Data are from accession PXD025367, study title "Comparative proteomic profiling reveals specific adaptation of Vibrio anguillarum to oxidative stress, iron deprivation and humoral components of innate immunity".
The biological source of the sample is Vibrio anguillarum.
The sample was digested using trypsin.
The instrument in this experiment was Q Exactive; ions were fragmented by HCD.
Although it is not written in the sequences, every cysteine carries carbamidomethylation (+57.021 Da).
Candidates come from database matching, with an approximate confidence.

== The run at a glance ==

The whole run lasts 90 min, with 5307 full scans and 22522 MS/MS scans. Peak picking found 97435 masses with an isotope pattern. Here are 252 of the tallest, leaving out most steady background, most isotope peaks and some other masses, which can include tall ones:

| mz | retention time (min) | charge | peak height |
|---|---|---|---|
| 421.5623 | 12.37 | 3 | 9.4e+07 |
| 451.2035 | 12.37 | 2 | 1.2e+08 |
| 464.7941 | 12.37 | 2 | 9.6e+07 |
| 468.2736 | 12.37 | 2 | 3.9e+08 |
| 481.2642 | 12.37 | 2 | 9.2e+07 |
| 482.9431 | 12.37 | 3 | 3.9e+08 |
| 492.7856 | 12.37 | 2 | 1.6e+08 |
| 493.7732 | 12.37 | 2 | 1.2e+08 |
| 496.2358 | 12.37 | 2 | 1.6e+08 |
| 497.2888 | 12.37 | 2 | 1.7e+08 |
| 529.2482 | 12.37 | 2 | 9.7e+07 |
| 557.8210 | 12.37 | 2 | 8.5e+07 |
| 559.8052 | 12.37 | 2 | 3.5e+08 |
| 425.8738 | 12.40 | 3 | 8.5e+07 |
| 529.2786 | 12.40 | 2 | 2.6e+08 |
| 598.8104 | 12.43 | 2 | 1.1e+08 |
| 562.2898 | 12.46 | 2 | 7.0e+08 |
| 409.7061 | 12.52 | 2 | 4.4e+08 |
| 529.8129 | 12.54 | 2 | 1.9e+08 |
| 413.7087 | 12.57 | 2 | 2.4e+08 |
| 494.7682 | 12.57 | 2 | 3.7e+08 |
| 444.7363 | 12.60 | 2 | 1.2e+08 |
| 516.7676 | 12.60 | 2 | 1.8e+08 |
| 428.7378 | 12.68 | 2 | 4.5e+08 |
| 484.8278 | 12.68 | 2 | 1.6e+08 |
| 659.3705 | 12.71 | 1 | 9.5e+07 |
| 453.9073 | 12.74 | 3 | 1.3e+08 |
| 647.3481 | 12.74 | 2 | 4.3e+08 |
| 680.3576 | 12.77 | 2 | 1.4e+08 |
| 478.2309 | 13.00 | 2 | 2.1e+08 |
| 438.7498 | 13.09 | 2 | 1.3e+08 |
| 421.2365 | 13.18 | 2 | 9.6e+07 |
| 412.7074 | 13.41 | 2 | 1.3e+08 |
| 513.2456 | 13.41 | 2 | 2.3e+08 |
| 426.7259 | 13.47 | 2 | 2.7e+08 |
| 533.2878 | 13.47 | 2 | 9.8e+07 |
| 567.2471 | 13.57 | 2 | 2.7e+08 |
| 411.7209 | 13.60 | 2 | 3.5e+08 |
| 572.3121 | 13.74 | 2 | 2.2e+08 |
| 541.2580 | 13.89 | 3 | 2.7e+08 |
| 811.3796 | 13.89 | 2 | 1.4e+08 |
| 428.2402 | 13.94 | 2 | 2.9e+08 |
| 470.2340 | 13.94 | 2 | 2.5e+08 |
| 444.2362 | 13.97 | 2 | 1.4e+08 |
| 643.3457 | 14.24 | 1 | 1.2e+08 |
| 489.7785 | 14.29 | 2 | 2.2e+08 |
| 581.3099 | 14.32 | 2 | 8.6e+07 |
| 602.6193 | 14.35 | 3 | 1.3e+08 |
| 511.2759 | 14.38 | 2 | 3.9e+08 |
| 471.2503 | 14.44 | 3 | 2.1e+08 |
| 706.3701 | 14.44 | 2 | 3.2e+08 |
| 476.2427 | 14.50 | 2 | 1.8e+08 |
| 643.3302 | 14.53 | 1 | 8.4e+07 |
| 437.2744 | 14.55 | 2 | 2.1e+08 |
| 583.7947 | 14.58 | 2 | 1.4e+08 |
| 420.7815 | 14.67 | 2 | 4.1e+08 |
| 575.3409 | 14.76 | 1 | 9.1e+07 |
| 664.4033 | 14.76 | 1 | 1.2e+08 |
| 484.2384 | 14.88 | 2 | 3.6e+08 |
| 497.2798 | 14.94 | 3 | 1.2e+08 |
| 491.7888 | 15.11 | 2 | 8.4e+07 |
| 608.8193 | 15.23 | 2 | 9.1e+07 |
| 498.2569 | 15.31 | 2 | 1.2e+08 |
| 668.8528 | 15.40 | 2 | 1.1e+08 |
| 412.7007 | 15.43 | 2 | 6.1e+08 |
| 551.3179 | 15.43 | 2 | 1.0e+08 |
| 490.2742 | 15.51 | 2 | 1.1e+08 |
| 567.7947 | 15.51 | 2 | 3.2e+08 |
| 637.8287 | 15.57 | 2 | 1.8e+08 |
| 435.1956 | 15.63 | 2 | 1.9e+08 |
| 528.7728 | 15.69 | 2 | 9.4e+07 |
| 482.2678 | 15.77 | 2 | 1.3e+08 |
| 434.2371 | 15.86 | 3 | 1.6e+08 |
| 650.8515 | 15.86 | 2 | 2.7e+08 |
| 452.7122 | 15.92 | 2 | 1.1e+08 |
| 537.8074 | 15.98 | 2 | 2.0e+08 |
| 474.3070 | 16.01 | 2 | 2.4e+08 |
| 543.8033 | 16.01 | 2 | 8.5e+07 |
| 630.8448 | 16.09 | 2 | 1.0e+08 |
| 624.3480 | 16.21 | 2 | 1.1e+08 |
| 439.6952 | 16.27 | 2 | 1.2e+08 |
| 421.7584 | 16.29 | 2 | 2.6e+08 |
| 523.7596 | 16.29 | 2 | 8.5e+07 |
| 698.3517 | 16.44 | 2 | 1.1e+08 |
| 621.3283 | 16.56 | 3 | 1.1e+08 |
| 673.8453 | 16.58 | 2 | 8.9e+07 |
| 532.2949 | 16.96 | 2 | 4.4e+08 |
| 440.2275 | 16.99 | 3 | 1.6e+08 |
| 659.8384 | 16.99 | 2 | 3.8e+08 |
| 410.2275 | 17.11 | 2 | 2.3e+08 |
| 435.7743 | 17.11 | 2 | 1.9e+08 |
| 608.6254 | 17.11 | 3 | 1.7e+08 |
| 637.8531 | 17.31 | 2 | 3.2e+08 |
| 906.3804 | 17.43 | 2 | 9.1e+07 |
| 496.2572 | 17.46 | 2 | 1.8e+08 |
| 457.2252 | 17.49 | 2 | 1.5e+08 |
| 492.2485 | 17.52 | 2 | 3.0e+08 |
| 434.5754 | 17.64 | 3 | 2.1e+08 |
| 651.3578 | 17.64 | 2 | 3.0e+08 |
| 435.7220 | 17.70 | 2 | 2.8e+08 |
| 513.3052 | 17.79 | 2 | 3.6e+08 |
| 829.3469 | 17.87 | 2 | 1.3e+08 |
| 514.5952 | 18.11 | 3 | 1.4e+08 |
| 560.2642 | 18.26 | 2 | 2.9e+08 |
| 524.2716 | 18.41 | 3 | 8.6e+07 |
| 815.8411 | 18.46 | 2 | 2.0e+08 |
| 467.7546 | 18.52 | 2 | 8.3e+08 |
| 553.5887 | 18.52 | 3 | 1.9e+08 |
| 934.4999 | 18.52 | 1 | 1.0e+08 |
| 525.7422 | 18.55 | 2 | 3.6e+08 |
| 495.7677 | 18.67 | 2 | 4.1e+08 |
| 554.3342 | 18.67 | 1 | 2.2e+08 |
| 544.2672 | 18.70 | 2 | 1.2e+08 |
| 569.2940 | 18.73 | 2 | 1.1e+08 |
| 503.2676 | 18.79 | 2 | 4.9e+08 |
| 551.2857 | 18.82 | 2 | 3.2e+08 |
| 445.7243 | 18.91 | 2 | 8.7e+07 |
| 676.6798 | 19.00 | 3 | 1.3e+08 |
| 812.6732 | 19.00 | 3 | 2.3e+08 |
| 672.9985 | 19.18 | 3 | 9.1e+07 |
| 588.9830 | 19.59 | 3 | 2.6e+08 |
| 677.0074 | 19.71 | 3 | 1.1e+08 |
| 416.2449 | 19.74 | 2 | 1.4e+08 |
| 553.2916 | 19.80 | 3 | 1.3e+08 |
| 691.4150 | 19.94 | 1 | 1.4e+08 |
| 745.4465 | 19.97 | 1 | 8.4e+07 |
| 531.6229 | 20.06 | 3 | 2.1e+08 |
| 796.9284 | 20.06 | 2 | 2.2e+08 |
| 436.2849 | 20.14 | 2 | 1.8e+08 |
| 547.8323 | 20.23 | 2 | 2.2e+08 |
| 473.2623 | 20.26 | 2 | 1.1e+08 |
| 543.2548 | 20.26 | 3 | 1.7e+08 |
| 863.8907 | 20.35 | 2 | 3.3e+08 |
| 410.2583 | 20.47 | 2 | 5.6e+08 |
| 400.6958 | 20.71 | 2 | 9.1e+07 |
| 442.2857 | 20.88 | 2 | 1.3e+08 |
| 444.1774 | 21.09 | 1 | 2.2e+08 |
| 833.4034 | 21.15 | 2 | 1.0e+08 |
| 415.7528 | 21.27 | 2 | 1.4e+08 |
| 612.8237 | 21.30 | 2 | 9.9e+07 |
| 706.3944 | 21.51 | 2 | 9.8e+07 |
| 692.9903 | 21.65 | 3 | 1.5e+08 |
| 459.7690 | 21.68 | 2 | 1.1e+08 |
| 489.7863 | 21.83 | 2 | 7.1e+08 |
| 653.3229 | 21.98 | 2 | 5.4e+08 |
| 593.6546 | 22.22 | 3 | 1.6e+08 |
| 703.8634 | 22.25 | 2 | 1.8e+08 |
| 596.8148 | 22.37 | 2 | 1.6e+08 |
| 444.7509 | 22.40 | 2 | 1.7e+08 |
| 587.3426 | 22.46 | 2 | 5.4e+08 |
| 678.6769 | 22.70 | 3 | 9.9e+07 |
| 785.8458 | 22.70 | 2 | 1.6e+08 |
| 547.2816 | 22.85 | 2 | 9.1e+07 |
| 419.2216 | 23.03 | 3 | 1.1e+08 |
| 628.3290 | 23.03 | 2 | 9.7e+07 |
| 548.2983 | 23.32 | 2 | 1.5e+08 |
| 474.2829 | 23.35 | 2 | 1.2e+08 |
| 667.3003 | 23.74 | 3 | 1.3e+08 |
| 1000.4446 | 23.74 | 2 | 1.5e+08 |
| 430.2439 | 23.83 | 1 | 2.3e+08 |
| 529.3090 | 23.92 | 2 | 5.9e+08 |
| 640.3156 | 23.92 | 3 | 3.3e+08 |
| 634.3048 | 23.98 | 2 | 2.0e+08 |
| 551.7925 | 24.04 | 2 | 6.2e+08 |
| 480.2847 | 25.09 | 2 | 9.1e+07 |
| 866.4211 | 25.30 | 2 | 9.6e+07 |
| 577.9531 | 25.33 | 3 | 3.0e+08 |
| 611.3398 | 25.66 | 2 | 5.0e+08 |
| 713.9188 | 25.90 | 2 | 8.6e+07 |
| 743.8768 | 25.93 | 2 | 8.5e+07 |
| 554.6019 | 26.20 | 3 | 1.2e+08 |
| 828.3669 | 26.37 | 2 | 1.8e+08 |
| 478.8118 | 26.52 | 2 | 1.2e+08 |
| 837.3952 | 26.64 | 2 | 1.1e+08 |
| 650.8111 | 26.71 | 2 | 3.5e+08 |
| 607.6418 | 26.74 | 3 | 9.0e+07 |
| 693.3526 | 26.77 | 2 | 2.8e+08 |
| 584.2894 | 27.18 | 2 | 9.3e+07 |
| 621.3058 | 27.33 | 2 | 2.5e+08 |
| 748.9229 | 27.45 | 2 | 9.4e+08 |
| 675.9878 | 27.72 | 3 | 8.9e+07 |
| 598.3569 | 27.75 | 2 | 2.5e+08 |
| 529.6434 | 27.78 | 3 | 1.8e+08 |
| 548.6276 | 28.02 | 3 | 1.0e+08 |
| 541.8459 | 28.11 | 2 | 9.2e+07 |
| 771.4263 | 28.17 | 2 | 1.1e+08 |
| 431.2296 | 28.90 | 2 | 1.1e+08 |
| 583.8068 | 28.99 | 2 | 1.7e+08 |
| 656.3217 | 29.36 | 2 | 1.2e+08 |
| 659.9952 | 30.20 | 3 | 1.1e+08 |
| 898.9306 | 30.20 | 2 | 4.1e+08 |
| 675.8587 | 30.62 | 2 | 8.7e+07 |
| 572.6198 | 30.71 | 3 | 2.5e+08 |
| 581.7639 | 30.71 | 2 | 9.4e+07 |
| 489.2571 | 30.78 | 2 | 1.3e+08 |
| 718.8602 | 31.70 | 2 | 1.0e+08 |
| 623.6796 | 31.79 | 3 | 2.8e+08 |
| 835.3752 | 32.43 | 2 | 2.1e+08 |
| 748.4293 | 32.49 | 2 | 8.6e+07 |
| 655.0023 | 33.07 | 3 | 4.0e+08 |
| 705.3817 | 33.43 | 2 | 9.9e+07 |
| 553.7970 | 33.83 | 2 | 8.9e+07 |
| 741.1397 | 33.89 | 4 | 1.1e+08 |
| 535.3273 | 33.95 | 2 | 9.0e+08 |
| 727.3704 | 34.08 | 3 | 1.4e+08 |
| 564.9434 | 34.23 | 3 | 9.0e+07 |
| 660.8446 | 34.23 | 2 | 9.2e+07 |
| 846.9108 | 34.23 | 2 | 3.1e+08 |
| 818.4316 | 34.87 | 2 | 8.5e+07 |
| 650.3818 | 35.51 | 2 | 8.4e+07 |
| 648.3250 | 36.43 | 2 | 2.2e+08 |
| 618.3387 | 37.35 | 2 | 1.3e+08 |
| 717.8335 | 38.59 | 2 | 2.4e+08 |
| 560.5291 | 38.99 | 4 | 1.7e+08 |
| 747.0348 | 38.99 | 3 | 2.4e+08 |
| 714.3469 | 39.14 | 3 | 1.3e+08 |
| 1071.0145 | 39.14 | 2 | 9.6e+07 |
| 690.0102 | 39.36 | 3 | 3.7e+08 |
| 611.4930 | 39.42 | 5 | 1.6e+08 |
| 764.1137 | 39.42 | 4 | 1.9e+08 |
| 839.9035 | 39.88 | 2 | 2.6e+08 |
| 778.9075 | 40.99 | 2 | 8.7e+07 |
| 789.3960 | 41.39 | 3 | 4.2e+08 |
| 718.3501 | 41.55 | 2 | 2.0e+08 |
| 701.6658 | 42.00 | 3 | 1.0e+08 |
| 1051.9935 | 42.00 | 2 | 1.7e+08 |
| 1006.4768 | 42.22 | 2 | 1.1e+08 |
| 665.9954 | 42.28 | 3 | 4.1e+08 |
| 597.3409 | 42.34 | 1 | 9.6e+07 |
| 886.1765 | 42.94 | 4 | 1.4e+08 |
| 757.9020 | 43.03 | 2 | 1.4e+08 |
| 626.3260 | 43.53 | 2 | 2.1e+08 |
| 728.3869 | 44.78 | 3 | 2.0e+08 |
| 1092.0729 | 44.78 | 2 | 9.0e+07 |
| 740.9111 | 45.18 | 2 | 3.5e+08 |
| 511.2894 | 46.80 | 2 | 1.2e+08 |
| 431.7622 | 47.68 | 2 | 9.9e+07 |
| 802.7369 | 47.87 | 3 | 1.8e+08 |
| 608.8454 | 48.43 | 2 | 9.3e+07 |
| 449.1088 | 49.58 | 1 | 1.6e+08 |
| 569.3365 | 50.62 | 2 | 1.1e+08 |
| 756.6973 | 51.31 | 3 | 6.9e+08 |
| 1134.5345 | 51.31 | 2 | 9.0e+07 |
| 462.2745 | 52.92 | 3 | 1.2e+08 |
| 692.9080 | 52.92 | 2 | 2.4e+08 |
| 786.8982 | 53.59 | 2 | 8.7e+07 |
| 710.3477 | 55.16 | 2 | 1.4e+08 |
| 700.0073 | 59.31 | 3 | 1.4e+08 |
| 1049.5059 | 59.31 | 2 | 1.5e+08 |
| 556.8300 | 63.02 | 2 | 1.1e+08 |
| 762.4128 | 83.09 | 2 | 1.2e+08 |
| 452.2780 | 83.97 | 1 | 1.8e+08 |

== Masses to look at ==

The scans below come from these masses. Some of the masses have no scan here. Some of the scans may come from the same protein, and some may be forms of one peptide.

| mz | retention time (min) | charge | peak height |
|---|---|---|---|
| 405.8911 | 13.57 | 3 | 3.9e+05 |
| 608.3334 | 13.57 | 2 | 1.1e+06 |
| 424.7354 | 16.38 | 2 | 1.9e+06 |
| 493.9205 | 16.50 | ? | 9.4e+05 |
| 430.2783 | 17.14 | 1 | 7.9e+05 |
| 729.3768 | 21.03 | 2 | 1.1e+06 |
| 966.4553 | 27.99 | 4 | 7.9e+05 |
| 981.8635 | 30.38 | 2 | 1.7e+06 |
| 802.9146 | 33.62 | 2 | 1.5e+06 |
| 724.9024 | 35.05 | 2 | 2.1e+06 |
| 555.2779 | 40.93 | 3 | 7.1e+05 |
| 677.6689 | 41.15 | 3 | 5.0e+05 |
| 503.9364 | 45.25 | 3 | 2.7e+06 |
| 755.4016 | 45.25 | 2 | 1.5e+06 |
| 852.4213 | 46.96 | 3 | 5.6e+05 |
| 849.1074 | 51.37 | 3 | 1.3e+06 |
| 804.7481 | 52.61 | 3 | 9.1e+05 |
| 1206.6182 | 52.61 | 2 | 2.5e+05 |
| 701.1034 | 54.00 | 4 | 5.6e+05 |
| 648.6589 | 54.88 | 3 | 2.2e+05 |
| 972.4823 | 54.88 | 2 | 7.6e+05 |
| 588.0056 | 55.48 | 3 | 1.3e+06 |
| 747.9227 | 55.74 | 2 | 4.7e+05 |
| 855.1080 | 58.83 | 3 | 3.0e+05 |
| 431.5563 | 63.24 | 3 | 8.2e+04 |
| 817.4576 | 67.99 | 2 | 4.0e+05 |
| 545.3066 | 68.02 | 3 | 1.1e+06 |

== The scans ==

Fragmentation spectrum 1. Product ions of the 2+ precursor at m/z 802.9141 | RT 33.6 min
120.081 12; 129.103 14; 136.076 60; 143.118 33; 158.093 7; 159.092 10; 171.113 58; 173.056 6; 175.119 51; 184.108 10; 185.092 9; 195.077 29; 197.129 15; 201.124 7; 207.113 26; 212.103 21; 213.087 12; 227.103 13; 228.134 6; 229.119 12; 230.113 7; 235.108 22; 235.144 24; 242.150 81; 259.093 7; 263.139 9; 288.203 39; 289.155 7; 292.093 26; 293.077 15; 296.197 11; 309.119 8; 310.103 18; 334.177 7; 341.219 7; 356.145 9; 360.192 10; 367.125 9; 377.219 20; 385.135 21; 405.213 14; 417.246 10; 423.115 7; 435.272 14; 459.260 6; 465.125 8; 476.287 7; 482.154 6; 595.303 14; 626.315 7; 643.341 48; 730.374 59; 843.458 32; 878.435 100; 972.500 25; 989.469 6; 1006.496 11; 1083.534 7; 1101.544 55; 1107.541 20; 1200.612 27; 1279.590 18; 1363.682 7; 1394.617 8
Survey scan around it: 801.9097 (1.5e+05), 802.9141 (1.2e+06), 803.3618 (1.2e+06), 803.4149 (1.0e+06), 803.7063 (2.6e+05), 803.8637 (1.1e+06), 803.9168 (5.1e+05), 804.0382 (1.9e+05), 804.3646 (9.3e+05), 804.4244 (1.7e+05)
Ranked matches:
* GLAYVEELSPEEIR [0.99]
From: Glutamine--tRNA ligase (glnS, A0AAW4ATZ8)
Fragment matches: 136.076 [imm. Y]; 143.118 [a2]; 158.093 [y1-NH3]; 171.113 [b2]; 175.119 [y1]; 185.092 [int(SP)]; 201.124 [int(LS)]; 207.113 [int(AY-CO)]; 227.103 [int(PE)]; 229.119 [int(VE)]; 235.108 [int(AY)]; 235.144 [int(YV-CO)]; 242.150 [b3]; 259.093 [int(EE)]; 263.139 [int(YV)]; 288.203 [y2]; 334.177 [int(AYV)]; 356.145 [int(PEE)]; 377.219 [a4]; 405.213 [b4]; 417.246 [y3]; 626.315 [y5-NH3]; 643.341 [y5]; 730.374 [y6]; 843.458 [y7]; 972.500 [y8]; 1083.534 [y9-H2O]; 1101.544 [y9]; 1200.612 [y10]; 1363.682 [y11]
Another precursor seems to contribute: NPDGDTQPWCFIR, charge 2, m/z 803.36; its peaks: 212.103 [b2]; 435.272 [y3]; 595.303 [y4]; 878.435 [y6]; 1006.496 [y7]; 1107.541 [y8]; 1279.590 [y10]; 1394.617 [y11]

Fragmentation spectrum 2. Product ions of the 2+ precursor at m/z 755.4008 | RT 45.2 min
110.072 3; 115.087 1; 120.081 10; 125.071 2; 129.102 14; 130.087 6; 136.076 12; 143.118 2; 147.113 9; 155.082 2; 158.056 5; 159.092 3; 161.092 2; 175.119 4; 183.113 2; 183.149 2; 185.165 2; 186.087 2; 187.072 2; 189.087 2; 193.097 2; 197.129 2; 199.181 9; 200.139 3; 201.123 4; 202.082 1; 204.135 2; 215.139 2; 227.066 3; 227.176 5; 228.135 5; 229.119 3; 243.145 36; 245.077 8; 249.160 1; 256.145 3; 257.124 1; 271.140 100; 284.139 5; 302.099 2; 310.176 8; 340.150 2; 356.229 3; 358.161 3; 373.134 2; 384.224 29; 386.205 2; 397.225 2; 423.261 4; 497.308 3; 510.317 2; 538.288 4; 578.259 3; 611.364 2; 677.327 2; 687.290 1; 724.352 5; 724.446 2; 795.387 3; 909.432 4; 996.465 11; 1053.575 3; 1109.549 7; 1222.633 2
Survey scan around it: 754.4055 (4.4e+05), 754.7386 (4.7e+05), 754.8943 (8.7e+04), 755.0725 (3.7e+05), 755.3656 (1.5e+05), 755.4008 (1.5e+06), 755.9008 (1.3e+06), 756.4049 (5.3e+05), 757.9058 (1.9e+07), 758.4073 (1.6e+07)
Ranked matches:
* EDLVDDVLTHVVR [0.90]
From: TetR/AcrR family transcriptional regulator (DYL72_10410, A0A1Q1M2X4)
Fragment matches: 110.072 [imm. H]; 175.119 [y1]; 227.066 [b2-H2O]; 245.077 [b2]; 340.150 [b3-H2O]; 356.229 [y3-NH3]; 358.161 [b3]; 510.317 [y4]; 611.364 [y5]; 687.290 [b6]; 724.446 [y6]; 1053.575 [y9]

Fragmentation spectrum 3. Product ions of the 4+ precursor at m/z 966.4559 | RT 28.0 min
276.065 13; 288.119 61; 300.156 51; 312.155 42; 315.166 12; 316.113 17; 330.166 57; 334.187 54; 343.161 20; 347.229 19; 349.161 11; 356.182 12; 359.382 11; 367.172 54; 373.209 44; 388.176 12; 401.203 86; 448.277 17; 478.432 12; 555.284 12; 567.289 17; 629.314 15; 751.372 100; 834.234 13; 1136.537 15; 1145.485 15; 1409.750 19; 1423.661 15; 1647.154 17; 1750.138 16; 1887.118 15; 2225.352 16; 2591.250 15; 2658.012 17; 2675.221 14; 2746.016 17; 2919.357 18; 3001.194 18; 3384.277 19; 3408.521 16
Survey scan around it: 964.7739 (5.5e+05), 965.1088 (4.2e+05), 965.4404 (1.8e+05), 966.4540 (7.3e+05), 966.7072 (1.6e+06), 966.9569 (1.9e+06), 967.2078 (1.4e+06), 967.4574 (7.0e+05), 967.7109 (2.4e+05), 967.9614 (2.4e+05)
Ranked matches: unknown

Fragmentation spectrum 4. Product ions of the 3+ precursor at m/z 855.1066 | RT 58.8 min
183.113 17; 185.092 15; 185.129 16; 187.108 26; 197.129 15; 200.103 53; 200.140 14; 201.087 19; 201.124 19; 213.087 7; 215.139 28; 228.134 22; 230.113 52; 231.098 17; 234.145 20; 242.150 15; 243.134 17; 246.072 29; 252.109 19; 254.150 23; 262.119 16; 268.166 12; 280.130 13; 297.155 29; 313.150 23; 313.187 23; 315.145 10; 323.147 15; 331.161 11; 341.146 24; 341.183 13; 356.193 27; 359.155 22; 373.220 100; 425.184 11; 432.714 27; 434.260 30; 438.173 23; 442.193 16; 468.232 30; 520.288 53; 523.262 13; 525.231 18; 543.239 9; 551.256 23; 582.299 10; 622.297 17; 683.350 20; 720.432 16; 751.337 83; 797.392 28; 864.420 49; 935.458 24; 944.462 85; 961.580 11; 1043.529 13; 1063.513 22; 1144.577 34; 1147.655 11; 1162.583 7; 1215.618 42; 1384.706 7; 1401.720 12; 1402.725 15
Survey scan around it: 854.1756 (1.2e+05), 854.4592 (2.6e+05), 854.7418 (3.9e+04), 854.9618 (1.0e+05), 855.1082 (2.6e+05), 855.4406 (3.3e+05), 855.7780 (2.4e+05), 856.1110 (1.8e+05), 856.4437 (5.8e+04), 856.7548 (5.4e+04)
Ranked matches:
* GGHADIAEIAQVSVATVFNYFPTR [0.99]
From: TetR/AcrR family transcriptional regulator (DYL72_10410, A0A1Q1M2X4)
Fragment matches: 183.113 [int(TV-H2O)]; 185.129 [int(IA)]; 187.108 [int(VS)]; 200.103 [int(AQ)]; 200.140 [int(QV-CO)]; 201.087 [int(AE)]; 201.124 [int(TV)]; 215.139 [int(EI-CO)]; 228.134 [int(QV)]; 243.134 [int(EI)]; 252.109 [b3]; 262.119 [int(FN)]; 313.187 [int(IAQ)]; 323.147 [b4]; 356.193 [y3-NH3]; 373.220 [y3]; 425.184 [int(FNY)]; 432.714 [b9^2]; 438.173 [b5]; 468.232 [b10^2]; 520.288 [y4]; 523.262 [b11-H2O^2]; 551.256 [b6]; 622.297 [b7]; 683.350 [y5]; 751.337 [b8]; 797.392 [y6]; 864.420 [b9]; 935.458 [b10]; 944.462 [y7]; 1043.529 [y8]; 1063.513 [b11]; 1144.577 [y9]; 1162.583 [b12]; 1215.618 [y10]; 1401.720 [y12]; 1402.725 [y12+i]

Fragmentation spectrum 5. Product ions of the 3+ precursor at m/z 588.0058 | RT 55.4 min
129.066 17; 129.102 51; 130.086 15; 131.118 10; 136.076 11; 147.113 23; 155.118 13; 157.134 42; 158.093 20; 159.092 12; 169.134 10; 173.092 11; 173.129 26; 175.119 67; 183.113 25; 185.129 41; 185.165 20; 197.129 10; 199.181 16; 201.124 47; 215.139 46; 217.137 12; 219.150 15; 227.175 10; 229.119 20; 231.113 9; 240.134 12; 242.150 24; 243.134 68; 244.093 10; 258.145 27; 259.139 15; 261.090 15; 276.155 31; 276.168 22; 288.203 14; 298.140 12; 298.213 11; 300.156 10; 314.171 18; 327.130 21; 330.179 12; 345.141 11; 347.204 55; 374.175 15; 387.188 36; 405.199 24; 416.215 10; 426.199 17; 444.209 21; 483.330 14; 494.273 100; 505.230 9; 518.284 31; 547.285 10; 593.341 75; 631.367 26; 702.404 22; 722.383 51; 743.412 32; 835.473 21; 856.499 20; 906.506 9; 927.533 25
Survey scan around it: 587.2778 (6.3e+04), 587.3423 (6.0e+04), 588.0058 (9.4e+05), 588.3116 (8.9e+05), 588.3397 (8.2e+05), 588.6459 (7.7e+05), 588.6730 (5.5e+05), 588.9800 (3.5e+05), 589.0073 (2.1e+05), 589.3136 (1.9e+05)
Ranked matches:
* KLQLMEIALEVFATR [0.99]
From: TetR/AcrR family transcriptional regulator (DYL72_10410, A0A1Q1M2X4)
Fragment matches: 158.093 [y1-NH3]; 175.119 [y1]; 259.139 [y2-NH3]; 276.168 [y2]; 298.213 [int(IAL)]; 314.171 [int(EIA)]; 330.179 [y3-NH3]; 347.204 [y3]; 374.175 [int(LME)]; 483.330 [b4]; 494.273 [y4]; 593.341 [y5]; 722.383 [y6]; 743.412 [b6]; 835.473 [y7]; 856.499 [b7]; 906.506 [y8]; 927.533 [b8]
Another precursor seems to contribute: AGDTVIEFDLALLEEK, charge 3, m/z 588.31; its peaks: 129.066 [b2]; 147.113 [y1]; 244.093 [b3]; 276.155 [y2]; 345.141 [b4]; 405.199 [y3]; 444.209 [b5]; 518.284 [y4]; 631.367 [y5]; 702.404 [y6]

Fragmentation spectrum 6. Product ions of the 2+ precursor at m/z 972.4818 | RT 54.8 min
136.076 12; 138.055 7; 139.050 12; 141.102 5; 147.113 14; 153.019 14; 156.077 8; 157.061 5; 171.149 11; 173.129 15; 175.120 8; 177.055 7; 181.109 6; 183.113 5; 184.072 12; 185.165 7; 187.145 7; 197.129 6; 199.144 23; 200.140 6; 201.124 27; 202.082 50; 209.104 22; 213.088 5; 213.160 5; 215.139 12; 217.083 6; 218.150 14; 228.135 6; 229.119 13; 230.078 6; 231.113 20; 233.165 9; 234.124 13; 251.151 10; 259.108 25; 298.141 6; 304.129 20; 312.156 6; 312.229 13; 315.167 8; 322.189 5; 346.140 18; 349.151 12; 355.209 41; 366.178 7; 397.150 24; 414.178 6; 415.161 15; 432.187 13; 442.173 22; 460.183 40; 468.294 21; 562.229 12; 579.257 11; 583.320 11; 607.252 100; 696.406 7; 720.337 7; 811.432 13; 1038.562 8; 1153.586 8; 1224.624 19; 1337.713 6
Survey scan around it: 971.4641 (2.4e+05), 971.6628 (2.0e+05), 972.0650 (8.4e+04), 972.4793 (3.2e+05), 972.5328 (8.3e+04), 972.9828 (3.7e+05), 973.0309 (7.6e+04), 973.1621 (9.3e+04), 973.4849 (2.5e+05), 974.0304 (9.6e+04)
Ranked matches:
* [-17.0265]-QFSNFLADNIDLDLHAK [0.99]
From: TetR/AcrR family transcriptional regulator (DYL72_10410, A0A1Q1M2X4)
Fragment matches: 147.113 [y1]; 181.109 [int(HA-CO)]; 184.072 [int(SN-H2O)]; 200.140 [y2-H2O]; 201.124 [y2-NH3]; 202.082 [int(SN)]; 209.104 [int(HA)]; 218.150 [y2]; 228.135 [int(NI)]; 229.119 [int(ID)]; 230.078 [int(DN)]; 231.113 [a2]; 251.151 [int(LH)]; 259.108 [b2]; 322.189 [int(LHA)]; 346.140 [b3]; 349.151 [int(FSN)]; 355.209 [y3]; 366.178 [int(DLH)]; 432.187 [a4]; 442.173 [b4-H2O]; 460.183 [b4]; 468.294 [y4]; 579.257 [a5]; 583.320 [y5]; 607.252 [b5]; 696.406 [y6]; 720.337 [b6]; 811.432 [y7]; 1038.562 [y9]; 1153.586 [y10]; 1224.624 [y11]; 1337.713 [y12]

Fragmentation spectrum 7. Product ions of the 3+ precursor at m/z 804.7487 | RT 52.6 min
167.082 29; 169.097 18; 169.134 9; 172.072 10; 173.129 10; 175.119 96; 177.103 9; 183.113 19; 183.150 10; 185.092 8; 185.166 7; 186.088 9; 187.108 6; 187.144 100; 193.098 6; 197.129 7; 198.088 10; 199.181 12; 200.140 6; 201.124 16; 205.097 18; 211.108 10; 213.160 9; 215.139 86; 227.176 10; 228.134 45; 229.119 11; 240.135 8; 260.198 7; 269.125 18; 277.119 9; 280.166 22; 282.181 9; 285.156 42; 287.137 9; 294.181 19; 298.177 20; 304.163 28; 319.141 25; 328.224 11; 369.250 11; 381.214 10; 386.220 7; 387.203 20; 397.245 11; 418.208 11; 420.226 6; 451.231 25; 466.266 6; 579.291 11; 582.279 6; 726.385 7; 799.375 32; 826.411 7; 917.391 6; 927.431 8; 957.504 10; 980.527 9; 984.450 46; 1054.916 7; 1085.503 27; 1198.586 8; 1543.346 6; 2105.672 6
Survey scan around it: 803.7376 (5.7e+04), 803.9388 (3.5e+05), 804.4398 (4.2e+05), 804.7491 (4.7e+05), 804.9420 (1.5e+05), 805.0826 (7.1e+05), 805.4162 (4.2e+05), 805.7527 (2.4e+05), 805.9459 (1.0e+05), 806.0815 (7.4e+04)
Ranked matches:
* INGFVEPSLVSALTGQGYQFER [0.99]
From: Glutamine--tRNA ligase (glnS, A0AAW4ATZ8)
Fragment matches: 175.119 [y1]; 200.140 [a2]; 211.108 [b2-NH3]; 228.134 [b2]; 280.166 [int(PSL-H2O)]; 285.156 [b3]; 287.137 [y2-NH3]; 298.177 [int(PSL)]; 304.163 [y2]; 319.141 [int(NGF)]; 397.245 [int(PSLV)]; 418.208 [int(NGFV)]; 451.231 [y3]; 579.291 [y4]; 799.375 [y6]; 826.411 [b8-H2O]; 927.431 [y7]; 957.504 [b9]; 984.450 [y8]; 1085.503 [y9]; 1198.586 [y10]

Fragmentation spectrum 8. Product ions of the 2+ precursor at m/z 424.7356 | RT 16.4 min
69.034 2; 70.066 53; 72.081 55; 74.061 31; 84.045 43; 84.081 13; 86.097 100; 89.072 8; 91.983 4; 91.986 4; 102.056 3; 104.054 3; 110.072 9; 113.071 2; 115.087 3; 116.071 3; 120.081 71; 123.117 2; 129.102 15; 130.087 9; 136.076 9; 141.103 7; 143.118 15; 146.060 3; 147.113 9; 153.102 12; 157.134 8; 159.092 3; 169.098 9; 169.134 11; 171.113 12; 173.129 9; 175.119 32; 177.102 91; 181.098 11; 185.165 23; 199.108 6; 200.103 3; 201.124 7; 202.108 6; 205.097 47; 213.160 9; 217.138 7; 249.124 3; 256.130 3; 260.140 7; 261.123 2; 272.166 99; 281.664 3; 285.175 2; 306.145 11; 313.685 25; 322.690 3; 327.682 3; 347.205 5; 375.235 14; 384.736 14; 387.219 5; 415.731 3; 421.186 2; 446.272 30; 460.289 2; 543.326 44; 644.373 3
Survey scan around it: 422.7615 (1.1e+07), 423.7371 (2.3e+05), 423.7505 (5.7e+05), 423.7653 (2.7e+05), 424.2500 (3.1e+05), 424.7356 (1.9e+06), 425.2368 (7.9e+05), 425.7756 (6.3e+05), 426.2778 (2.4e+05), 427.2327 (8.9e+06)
Ranked matches:
* GFTPASIR [0.98]
From: Glutamine--tRNA ligase (glnS, A0AAW4ATZ8)
Fragment matches: 70.066 [imm. P]; 74.061 [imm. T]; 86.097 [imm. L/I]; 120.081 [imm. F]; 141.103 [int(PA-CO)]; 169.098 [int(PA)]; 171.113 [int(TP-CO)]; 173.129 [int(SI-CO)]; 175.119 [y1]; 177.102 [a2]; 181.098 [int(TP-H2O)]; 199.108 [int(TP)]; 201.124 [int(SI)]; 205.097 [b2]; 249.124 [int(FT)]; 256.130 [int(PAS)]; 272.166 [y5^2]; 306.145 [b3]; 313.685 [y6-H2O^2]; 322.690 [y6^2]; 375.235 [y3]; 387.219 [y7-H2O^2]; 415.731 [precursor-H2O^2]; 446.272 [y4]; 543.326 [y5]; 644.373 [y6]

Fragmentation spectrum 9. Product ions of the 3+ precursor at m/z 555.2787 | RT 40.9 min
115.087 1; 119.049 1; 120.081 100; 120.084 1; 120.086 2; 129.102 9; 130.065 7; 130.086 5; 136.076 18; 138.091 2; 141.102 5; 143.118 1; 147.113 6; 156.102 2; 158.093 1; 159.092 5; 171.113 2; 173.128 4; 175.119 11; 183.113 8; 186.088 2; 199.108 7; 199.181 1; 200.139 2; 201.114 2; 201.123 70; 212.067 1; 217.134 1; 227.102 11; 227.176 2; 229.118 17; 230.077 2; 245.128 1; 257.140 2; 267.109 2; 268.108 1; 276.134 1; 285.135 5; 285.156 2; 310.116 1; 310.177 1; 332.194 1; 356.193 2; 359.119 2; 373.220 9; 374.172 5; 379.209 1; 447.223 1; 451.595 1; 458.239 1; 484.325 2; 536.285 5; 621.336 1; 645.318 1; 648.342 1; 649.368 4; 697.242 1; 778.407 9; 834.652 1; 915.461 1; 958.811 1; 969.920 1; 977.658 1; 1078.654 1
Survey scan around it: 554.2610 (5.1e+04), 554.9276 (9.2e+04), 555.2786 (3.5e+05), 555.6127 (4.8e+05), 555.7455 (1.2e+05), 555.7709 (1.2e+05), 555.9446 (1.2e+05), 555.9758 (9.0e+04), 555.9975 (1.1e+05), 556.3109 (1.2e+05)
Ranked matches:
* DLFPEFHELYPTR [0.99]
From: Alpha-1,4 glucan phosphorylase (DYL72_16435, A0A191W971)
Fragment matches: 120.081 [imm. F]; 136.076 [imm. Y]; 158.093 [y1-NH3]; 171.113 [int(PT-CO)]; 175.119 [y1]; 199.108 [int(PT)]; 201.123 [a2]; 217.134 [int(FP-CO)]; 227.102 [int(PE)]; 229.118 [b2]; 245.128 [int(FP)]; 257.140 [int(FH-CO)]; 267.109 [int(HE)]; 285.135 [int(FH)]; 356.193 [y3-NH3]; 373.220 [y3]; 374.172 [int(FPE)]; 458.239 [y7^2]; 536.285 [y4]; 649.368 [y5]; 778.407 [y6]; 915.461 [y7]

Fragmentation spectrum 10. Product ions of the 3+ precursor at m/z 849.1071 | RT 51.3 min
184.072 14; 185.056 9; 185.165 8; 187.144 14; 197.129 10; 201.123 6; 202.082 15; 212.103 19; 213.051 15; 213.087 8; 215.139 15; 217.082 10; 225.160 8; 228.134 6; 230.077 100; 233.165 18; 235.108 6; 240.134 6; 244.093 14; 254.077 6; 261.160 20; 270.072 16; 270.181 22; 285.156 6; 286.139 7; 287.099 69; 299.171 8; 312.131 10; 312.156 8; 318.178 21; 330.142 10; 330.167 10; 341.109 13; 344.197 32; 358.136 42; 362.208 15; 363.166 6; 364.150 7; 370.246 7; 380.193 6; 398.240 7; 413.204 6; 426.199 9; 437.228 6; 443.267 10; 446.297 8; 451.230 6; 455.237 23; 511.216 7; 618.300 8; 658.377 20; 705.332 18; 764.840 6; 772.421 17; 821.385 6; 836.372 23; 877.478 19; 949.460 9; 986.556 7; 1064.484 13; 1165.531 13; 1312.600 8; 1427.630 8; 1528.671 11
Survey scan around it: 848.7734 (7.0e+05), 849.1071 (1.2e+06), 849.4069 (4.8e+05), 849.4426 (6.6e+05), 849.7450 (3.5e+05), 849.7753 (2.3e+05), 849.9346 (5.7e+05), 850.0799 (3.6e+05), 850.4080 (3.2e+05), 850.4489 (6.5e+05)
Ranked matches:
* LFTVPNPAAADNFAETINPDSLVK as its M+1 isotope [0.85]
From: Glutamine--tRNA ligase (glnS, A0AAW4ATZ8)
Fragment matches: 215.139 [y4-NH3^2]; 233.165 [a2]; 261.160 [b2]; 344.197 [b3-H2O]; 362.208 [b3]; 443.267 [b4-H2O]; 446.297 [y4]; 658.377 [y6]; 772.421 [y7]; 986.556 [y9]

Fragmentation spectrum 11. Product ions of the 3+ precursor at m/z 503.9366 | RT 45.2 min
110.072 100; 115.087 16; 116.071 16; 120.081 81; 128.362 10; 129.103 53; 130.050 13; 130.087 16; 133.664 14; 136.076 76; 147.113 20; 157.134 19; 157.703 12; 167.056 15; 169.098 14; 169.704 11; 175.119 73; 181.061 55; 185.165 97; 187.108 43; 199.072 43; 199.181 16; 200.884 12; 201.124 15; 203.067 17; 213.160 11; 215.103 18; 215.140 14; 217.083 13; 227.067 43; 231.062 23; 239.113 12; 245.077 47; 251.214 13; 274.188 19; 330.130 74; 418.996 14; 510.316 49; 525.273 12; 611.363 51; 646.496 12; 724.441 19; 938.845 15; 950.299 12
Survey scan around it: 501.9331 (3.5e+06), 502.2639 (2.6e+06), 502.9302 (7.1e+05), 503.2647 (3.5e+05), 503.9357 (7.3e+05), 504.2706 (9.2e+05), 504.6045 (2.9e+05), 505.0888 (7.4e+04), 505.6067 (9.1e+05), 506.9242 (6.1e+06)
The same neutral mass as scan 2, in a different charge state and at about the same time. The peaks in common include that scan's b2, y1, y4, y5 and y6.
Ranked matches:
* EDLVDDVLTHVVR [0.99]
From: TetR/AcrR family transcriptional regulator (DYL72_10410, A0A1Q1M2X4)
Fragment matches: 110.072 [imm. H]; 175.119 [y1]; 217.083 [a2]; 227.067 [b2-H2O]; 245.077 [b2]; 274.188 [y2]; 330.130 [int(VDD)]; 510.316 [y4]; 611.363 [y5]; 724.441 [y6]

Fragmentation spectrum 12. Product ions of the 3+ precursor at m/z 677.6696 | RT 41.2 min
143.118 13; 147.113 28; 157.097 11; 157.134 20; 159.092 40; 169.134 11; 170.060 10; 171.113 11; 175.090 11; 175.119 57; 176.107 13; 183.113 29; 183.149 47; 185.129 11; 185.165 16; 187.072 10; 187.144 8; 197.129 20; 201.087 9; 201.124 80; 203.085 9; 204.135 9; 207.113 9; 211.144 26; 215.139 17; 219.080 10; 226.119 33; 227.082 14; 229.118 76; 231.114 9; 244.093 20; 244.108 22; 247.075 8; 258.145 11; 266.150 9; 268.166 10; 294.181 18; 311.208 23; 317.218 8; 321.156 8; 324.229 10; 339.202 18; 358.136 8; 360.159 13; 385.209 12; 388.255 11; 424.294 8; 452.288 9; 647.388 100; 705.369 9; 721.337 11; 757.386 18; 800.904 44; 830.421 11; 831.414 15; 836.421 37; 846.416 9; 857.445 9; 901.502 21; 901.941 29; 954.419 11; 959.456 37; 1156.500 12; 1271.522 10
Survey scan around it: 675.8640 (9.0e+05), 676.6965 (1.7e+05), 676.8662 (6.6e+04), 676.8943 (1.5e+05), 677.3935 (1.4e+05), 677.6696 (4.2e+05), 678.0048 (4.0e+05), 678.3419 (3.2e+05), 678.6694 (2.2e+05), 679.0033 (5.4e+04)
Ranked matches:
* IDMASSFMVMRDPVLYR [0.90]
From: Glutamine--tRNA ligase (glnS, A0AAW4ATZ8)
Fragment matches: 169.134 [int(PV-CO)]; 175.090 [int(MA-CO)]; 175.119 [y1]; 197.129 [int(PV)]; 201.124 [a2]; 203.085 [int(MA)]; 219.080 [int(DM-CO)]; 229.118 [b2]; 247.075 [int(DM)]; 321.156 [y2-NH3]; 360.159 [b3]; 647.388 [y5]; 757.386 [y12^2]; 800.904 [y13^2]; 836.421 [y14^2]; 901.941 [y15^2]; 959.456 [y16^2]

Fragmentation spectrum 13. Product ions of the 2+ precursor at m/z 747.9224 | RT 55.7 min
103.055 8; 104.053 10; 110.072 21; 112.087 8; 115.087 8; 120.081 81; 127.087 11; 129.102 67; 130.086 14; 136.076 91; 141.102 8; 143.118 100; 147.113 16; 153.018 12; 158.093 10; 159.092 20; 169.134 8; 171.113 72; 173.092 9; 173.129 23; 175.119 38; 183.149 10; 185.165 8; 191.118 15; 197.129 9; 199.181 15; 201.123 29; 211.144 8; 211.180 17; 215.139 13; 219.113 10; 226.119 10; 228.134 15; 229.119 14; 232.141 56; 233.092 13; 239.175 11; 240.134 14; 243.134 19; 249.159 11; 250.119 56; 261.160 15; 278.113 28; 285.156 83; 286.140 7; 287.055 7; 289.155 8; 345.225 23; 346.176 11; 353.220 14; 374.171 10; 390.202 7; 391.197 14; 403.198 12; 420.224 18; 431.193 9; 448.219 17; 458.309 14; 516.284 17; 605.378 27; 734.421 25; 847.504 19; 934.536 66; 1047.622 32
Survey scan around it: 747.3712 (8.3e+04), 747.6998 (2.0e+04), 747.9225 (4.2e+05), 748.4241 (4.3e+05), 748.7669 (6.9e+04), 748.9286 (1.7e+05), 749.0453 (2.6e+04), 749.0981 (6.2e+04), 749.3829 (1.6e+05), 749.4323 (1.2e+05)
Ranked matches:
* GLNYLSLEFLIGR [0.99]
From: Alpha-1,4 glucan phosphorylase (DYL72_16435, A0A191W971)
Fragment matches: 112.087 [imm. R-NH3]; 120.081 [imm. F]; 136.076 [imm. Y]; 143.118 [a2]; 158.093 [y1-NH3]; 171.113 [b2]; 173.129 [int(LS-CO)]; 175.119 [y1]; 201.123 [int(LS)]; 215.139 [int(LE-CO)]; 228.134 [int(LN)]; 232.141 [y2]; 243.134 [int(LE)]; 250.119 [int(NY-CO)]; 261.160 [int(FL)]; 278.113 [int(NY)]; 285.156 [b3]; 345.225 [y3]; 390.202 [int(LEF)]; 391.197 [int(LNY)]; 420.224 [a4]; 431.193 [b4-NH3]; 448.219 [b4]; 458.309 [y4]; 605.378 [y5]; 734.421 [y6]; 847.504 [y7]; 934.536 [y8]; 1047.622 [y9]

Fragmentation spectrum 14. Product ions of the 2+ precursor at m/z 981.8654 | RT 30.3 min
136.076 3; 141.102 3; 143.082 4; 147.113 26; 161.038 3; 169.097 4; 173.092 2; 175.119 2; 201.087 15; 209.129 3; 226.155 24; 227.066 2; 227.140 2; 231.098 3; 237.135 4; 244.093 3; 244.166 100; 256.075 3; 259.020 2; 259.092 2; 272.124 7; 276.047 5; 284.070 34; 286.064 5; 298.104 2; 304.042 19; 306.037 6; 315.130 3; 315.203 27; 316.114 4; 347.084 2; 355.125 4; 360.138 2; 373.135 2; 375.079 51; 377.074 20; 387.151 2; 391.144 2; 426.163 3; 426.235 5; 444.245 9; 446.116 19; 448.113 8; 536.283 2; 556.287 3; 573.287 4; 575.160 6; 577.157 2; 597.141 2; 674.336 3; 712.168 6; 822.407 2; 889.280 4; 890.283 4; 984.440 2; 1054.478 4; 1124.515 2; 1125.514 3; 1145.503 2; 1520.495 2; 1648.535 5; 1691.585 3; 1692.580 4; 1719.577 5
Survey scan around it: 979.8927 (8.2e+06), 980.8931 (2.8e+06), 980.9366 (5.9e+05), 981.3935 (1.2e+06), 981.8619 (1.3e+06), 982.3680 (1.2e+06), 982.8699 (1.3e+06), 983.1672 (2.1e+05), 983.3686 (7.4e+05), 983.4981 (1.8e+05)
Ranked matches: unidentified

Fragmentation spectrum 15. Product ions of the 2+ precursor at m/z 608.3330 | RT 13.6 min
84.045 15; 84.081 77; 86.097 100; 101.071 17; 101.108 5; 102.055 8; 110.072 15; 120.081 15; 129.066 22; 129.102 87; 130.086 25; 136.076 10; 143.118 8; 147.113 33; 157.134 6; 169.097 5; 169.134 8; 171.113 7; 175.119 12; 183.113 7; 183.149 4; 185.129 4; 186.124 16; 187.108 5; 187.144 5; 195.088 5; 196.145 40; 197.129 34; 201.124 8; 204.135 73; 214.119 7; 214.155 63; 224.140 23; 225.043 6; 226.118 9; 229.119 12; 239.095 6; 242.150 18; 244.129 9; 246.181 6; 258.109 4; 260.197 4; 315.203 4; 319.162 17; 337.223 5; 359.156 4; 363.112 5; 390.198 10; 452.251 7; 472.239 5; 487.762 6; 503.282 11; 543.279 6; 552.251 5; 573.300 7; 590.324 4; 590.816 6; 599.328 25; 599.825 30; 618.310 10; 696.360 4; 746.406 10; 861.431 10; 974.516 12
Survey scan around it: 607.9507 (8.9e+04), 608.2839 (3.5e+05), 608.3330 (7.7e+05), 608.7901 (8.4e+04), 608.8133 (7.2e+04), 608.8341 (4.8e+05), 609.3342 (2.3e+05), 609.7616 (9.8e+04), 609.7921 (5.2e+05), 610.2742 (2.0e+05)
Ranked matches:
* QIIDKDLADGK [0.99]
From: Glutamine--tRNA ligase (glnS, A0AAW4ATZ8)
Fragment matches: 84.045 [imm. Q-NH3]; 84.081 [imm. K-NH3]; 86.097 [imm. L/I]; 101.071 [a1]; 101.108 [imm. K]; 129.102 [y1-H2O]; 130.086 [y1-NH3]; 147.113 [y1]; 157.134 [int(LA-CO)]; 185.129 [int(LA)]; 186.124 [y2-H2O]; 187.108 [y2-NH3]; 201.124 [int(ID-CO)]; 204.135 [y2]; 214.155 [a2]; 224.140 [b2-H2O]; 229.119 [int(ID)]; 242.150 [b2]; 244.129 [int(DK)]; 319.162 [y3]; 337.223 [b3-H2O]; 359.156 [int(DKD)]; 390.198 [y4]; 452.251 [b4-H2O]; 472.239 [int(IDKD)]; 487.762 [y9^2]; 503.282 [y5]; 599.328 [precursor-H2O^2]; 599.825 [precursor-NH3^2]; 618.310 [y6]; 696.360 [b6-NH3]; 746.406 [y7]; 861.431 [y8]; 974.516 [y9]

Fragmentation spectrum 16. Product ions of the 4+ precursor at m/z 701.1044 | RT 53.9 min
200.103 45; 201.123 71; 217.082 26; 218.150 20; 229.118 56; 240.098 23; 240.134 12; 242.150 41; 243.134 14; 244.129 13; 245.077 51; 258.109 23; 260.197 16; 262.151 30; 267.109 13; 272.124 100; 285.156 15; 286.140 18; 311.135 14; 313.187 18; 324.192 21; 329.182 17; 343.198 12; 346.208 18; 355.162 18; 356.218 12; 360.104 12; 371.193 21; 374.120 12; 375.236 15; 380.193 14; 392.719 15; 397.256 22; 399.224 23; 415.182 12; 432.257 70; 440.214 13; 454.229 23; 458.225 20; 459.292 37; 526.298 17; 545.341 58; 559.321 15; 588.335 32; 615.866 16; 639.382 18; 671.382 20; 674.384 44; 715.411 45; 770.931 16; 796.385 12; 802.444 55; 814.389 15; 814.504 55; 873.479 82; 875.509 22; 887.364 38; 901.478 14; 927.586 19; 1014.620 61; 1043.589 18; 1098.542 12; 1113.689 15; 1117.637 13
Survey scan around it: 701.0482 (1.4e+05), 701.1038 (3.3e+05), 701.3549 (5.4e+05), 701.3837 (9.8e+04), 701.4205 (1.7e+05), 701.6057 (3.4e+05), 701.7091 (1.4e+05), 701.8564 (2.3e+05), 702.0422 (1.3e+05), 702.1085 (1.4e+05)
Ranked matches:
* LGIDEEDDLDEQAQLLEHVIEHIK [0.90]
From: UPF0149 protein PL14_06480 (PL14_06480, A0ABD4QT38)
Fragment matches: 260.197 [y2]; 397.256 [y3]; 399.224 [b4]; 526.298 [y4]; 559.321 [y9^2]; 615.866 [y10^2]; 639.382 [y5]; 671.382 [y11-NH3^2]; 715.411 [y12^2]; 770.931 [y13-NH3^2]; 875.509 [y7]; 887.364 [b8]; 901.478 [y15^2]; 1117.637 [y9]

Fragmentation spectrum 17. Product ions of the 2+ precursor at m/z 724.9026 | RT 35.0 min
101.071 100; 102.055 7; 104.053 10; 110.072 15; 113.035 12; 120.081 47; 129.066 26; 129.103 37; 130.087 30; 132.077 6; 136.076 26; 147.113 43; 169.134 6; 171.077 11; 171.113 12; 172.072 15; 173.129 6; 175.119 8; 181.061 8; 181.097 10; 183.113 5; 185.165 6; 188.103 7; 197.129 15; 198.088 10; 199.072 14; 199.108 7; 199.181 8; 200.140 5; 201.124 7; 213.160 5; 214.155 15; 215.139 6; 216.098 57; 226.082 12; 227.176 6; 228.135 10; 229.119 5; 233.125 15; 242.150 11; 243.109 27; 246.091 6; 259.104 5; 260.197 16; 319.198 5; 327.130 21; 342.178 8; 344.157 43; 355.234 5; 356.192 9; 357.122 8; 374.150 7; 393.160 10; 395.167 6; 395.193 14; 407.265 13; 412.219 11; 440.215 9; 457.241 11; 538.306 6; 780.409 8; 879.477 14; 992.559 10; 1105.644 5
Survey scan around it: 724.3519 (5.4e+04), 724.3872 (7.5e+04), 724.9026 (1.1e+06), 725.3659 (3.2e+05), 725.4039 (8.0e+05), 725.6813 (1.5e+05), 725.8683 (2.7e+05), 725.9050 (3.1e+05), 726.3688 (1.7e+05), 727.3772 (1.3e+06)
Ranked matches:
* TNQLLVQNMFIK [0.99]
From: TetR/AcrR family transcriptional regulator (DYL72_10410, A0A1Q1M2X4)
Fragment matches: 101.071 [imm. Q]; 104.053 [imm. M]; 120.081 [imm. F]; 129.103 [y1-H2O]; 130.087 [y1-NH3]; 147.113 [y1]; 188.103 [a2]; 198.088 [b2-H2O]; 199.072 [b2-NH3]; 216.098 [b2]; 260.197 [y2]; 327.130 [b3-NH3]; 342.178 [int(VQN)]; 344.157 [b3]; 355.234 [int(QLL)]; 356.192 [int(NQL)]; 374.150 [int(QNM)]; 393.160 [int(NMF)]; 407.265 [y3]; 440.215 [b4-NH3]; 457.241 [b4]; 538.306 [y4]; 780.409 [y6]; 879.477 [y7]; 992.559 [y8]; 1105.644 [y9]

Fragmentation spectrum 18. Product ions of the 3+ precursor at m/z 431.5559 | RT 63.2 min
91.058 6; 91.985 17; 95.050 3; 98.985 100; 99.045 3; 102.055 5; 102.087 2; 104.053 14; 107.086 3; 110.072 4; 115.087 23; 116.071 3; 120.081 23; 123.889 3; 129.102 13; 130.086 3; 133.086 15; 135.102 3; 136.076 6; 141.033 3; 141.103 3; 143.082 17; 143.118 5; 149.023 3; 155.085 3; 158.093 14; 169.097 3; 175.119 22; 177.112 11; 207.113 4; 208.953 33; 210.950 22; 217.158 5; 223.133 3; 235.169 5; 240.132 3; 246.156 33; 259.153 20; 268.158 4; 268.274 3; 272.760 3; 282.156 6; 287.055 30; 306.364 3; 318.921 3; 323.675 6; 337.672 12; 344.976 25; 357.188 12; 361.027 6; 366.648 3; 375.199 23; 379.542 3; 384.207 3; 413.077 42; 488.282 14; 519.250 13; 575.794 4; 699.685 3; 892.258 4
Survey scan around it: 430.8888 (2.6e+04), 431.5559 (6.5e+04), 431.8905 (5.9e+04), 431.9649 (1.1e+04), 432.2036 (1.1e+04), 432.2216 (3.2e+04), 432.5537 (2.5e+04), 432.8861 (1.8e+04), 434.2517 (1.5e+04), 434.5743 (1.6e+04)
Ranked matches: not identified

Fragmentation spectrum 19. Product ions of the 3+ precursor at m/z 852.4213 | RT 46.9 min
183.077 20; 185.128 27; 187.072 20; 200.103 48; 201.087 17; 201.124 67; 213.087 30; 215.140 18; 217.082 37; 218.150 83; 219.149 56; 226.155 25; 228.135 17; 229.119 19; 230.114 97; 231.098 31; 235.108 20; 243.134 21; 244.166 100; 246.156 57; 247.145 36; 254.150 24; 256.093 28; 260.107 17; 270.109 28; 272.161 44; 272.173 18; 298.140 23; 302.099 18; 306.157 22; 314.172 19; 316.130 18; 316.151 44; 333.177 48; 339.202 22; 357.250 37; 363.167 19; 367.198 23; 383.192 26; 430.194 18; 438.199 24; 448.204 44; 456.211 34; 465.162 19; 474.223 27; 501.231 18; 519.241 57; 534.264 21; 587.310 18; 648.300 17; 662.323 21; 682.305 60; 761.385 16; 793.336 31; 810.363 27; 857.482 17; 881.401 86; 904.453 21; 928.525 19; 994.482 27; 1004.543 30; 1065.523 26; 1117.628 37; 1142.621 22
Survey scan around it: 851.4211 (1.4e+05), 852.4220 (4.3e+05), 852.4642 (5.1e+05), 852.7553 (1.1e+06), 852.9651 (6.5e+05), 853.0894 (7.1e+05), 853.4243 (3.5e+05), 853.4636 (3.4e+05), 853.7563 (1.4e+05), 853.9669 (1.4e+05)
Ranked matches:
* IGTEWPAHLDQLEAIAQYADDAK [0.90]
From: Alpha-1,4 glucan phosphorylase (DYL72_16435, A0A191W971)
Fragment matches: 183.077 [int(EA-H2O)]; 185.128 [int(AI)]; 187.072 [int(AD)]; 200.103 [int(AQ)]; 201.087 [int(EA)]; 201.124 [y2-NH3]; 213.087 [int(TE-H2O)]; 215.140 [int(LE-CO)]; 218.150 [y2]; 229.119 [int(LD)]; 231.098 [int(TE)]; 235.108 [int(YA)]; 243.134 [int(LE)]; 244.166 [a3]; 254.150 [b3-H2O]; 272.161 [b3]; 302.099 [int(ADD)]; 306.157 [int(PAH)]; 314.172 [int(LEA)]; 316.130 [int(EW)]; 316.151 [y3-NH3]; 333.177 [y3]; 363.167 [int(AQY)]; 383.192 [b4-H2O]; 430.194 [y4-H2O]; 448.204 [y4]; 465.162 [int(YADD)]; 501.231 [y5-H2O]; 519.241 [y5]; 534.264 [int(PAHLD)]; 662.323 [int(PAHLDQ)]; 682.305 [y6]; 793.336 [y7-NH3]; 810.363 [y7]; 881.401 [y8]; 994.482 [y9]; 1065.523 [y10]

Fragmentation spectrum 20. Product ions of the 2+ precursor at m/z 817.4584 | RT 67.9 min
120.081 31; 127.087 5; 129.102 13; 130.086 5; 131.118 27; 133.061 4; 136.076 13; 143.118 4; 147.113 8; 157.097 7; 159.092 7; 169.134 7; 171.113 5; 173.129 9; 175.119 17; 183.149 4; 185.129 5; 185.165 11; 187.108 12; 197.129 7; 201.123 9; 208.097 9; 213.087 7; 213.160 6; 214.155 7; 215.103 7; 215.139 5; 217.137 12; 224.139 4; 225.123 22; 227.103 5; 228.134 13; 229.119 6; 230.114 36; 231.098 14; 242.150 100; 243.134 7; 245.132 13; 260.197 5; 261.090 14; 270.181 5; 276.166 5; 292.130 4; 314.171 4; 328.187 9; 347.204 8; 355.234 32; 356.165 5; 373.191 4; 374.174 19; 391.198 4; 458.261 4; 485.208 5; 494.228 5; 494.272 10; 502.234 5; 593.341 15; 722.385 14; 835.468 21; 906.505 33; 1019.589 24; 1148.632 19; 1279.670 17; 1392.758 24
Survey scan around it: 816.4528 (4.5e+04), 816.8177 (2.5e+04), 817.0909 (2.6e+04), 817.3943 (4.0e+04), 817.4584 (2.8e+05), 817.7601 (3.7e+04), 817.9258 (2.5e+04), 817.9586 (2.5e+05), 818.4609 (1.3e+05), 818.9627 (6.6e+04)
Compared with scan 5, this peptide measures about 128.09 Da lighter. Shared peaks include that scan's y1, y2, y3, y4, y5, y6, y7 and y8. Moved by the same mass: that scan's b4 to 355.234 (b3 here).
Ranked matches:
* LQLMEIALEVFATR [0.99]
From: TetR/AcrR family transcriptional regulator (DYL72_10410, A0A1Q1M2X4)
Fragment matches: 120.081 [imm. F]; 175.119 [y1]; 185.129 [int(IA)]; 201.123 [int(EV-CO)]; 214.155 [a2]; 215.139 [int(EI-CO)]; 217.137 [int(LM-CO)]; 224.139 [b2-H2O]; 225.123 [b2-NH3]; 229.119 [int(EV)]; 242.150 [b2]; 243.134 [int(EI)]; 245.132 [int(LM)]; 261.090 [int(ME)]; 276.166 [y2]; 314.171 [int(EIA)]; 347.204 [y3]; 355.234 [b3]; 356.165 [int(LME-H2O)]; 373.191 [int(QLM)]; 374.174 [int(LME)]; 494.272 [y4]; 502.234 [int(QLME)]; 593.341 [y5]; 722.385 [y6]; 835.468 [y7]; 906.505 [y8]; 1019.589 [y9]; 1148.632 [y10]; 1279.670 [y11]; 1392.758 [y12]

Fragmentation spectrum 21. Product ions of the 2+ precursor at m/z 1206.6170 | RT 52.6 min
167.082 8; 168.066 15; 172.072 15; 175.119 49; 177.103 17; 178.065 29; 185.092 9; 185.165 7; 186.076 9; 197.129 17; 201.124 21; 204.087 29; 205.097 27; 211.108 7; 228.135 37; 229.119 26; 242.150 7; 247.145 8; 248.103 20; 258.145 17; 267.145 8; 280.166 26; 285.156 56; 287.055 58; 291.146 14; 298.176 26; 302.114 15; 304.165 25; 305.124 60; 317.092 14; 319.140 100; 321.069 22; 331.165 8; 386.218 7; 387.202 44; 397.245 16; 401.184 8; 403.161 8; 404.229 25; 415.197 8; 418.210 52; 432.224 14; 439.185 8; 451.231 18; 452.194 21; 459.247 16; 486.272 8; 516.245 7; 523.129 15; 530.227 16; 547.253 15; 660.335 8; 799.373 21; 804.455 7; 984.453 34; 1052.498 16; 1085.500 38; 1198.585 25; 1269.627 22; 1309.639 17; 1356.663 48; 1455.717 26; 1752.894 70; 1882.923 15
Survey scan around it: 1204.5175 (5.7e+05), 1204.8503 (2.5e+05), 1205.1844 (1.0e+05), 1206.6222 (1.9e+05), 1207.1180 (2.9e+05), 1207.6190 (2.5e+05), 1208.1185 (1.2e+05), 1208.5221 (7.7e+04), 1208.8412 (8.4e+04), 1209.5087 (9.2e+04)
Same neutral mass as scan 7, at another charge and at about the same time. The peaks in common include that scan's b3, y1, y2, y3, y6, y8, y9 and y10.
Ranked matches:
* INGFVEPSLVSALTGQGYQFER [0.99]
From: Glutamine--tRNA ligase (glnS, A0AAW4ATZ8)
Fragment matches: 175.119 [y1]; 211.108 [b2-NH3]; 228.135 [b2]; 258.145 [int(VSA)]; 267.145 [b3-H2O]; 280.166 [int(PSL-H2O)]; 285.156 [b3]; 298.176 [int(PSL)]; 304.165 [y2]; 319.140 [int(NGF)]; 397.245 [int(PSLV)]; 404.229 [a4]; 415.197 [b4-NH3]; 418.210 [int(NGFV)]; 432.224 [b4]; 451.231 [y3]; 660.335 [b6]; 799.373 [y6]; 984.453 [y8]; 1085.500 [y9]; 1198.585 [y10]; 1269.627 [y11]; 1356.663 [y12]; 1455.717 [y13]; 1752.894 [y16]

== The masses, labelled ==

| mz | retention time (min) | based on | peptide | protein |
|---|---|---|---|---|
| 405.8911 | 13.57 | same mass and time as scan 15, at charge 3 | QIIDKDLADGK | glnS |
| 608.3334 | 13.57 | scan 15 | QIIDKDLADGK | glnS |
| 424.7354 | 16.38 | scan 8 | GFTPASIR | glnS |
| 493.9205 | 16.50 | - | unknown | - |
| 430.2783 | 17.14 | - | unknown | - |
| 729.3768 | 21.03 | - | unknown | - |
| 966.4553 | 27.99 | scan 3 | unknown | - |
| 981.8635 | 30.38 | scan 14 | unknown | - |
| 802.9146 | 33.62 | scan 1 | GLAYVEELSPEEIR | glnS |
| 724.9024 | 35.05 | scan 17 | TNQLLVQNMFIK | TetR/AcrR family transcriptional regulator (A0A1Q1M2X4) |
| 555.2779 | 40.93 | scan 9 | DLFPEFHELYPTR | Alpha-1,4 glucan phosphorylase (A0A191W971) |
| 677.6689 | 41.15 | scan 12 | IDMASSFMVMRDPVLYR | glnS |
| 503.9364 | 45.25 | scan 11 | EDLVDDVLTHVVR | TetR/AcrR family transcriptional regulator (A0A1Q1M2X4) |
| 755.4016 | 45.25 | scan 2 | EDLVDDVLTHVVR | TetR/AcrR family transcriptional regulator (A0A1Q1M2X4) |
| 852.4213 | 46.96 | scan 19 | IGTEWPAHLDQLEAIAQYADDAK | Alpha-1,4 glucan phosphorylase (A0A191W971) |
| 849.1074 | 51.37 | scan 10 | LFTVPNPAAADNFAETINPDSLVK as its M+1 isotope | glnS |
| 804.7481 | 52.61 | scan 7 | INGFVEPSLVSALTGQGYQFER | glnS |
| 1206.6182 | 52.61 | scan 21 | INGFVEPSLVSALTGQGYQFER | glnS |
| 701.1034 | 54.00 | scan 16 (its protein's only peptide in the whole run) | LGIDEEDDLDEQAQLLEHVIEHIK | UPF0149 protein PL14_06480 (A0ABD4QT38) (rests on one peptide) |
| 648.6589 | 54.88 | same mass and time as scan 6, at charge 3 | [-17.0265]-QFSNFLADNIDLDLHAK | TetR/AcrR family transcriptional regulator (A0A1Q1M2X4) |
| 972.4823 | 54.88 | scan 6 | [-17.0265]-QFSNFLADNIDLDLHAK | TetR/AcrR family transcriptional regulator (A0A1Q1M2X4) |
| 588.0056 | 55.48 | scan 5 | KLQLMEIALEVFATR | TetR/AcrR family transcriptional regulator (A0A1Q1M2X4) |
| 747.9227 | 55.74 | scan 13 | GLNYLSLEFLIGR | Alpha-1,4 glucan phosphorylase (A0A191W971) |
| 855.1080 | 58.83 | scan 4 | GGHADIAEIAQVSVATVFNYFPTR | TetR/AcrR family transcriptional regulator (A0A1Q1M2X4) |
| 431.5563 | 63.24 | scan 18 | unknown | - |
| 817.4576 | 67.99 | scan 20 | LQLMEIALEVFATR | TetR/AcrR family transcriptional regulator (A0A1Q1M2X4) |
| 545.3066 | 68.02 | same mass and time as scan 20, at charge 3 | LQLMEIALEVFATR | TetR/AcrR family transcriptional regulator (A0A1Q1M2X4) |

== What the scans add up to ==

- Scans 1, 7, 8, 10, 12, 15 and 21: 6 peptides of Glutamine--tRNA ligase (glnS, A0AAW4ATZ8). These scans cover residues 14-24, 118-131, 177-193, 301-308 and 477-522 of its 556 residues.
- Scans 2, 4, 5, 6, 11, 17 and 20: 6 peptides of TetR/AcrR family transcriptional regulator (DYL72_10410, A0A1Q1M2X4). These scans cover residues 19-33, 38-91 and 136-147 of its 205 residues.
- Scans 9, 13 and 19: 3 peptides of Alpha-1,4 glucan phosphorylase (DYL72_16435, A0A191W971). These scans cover residues 68-80, 450-462 and 491-513 of its 817 residues.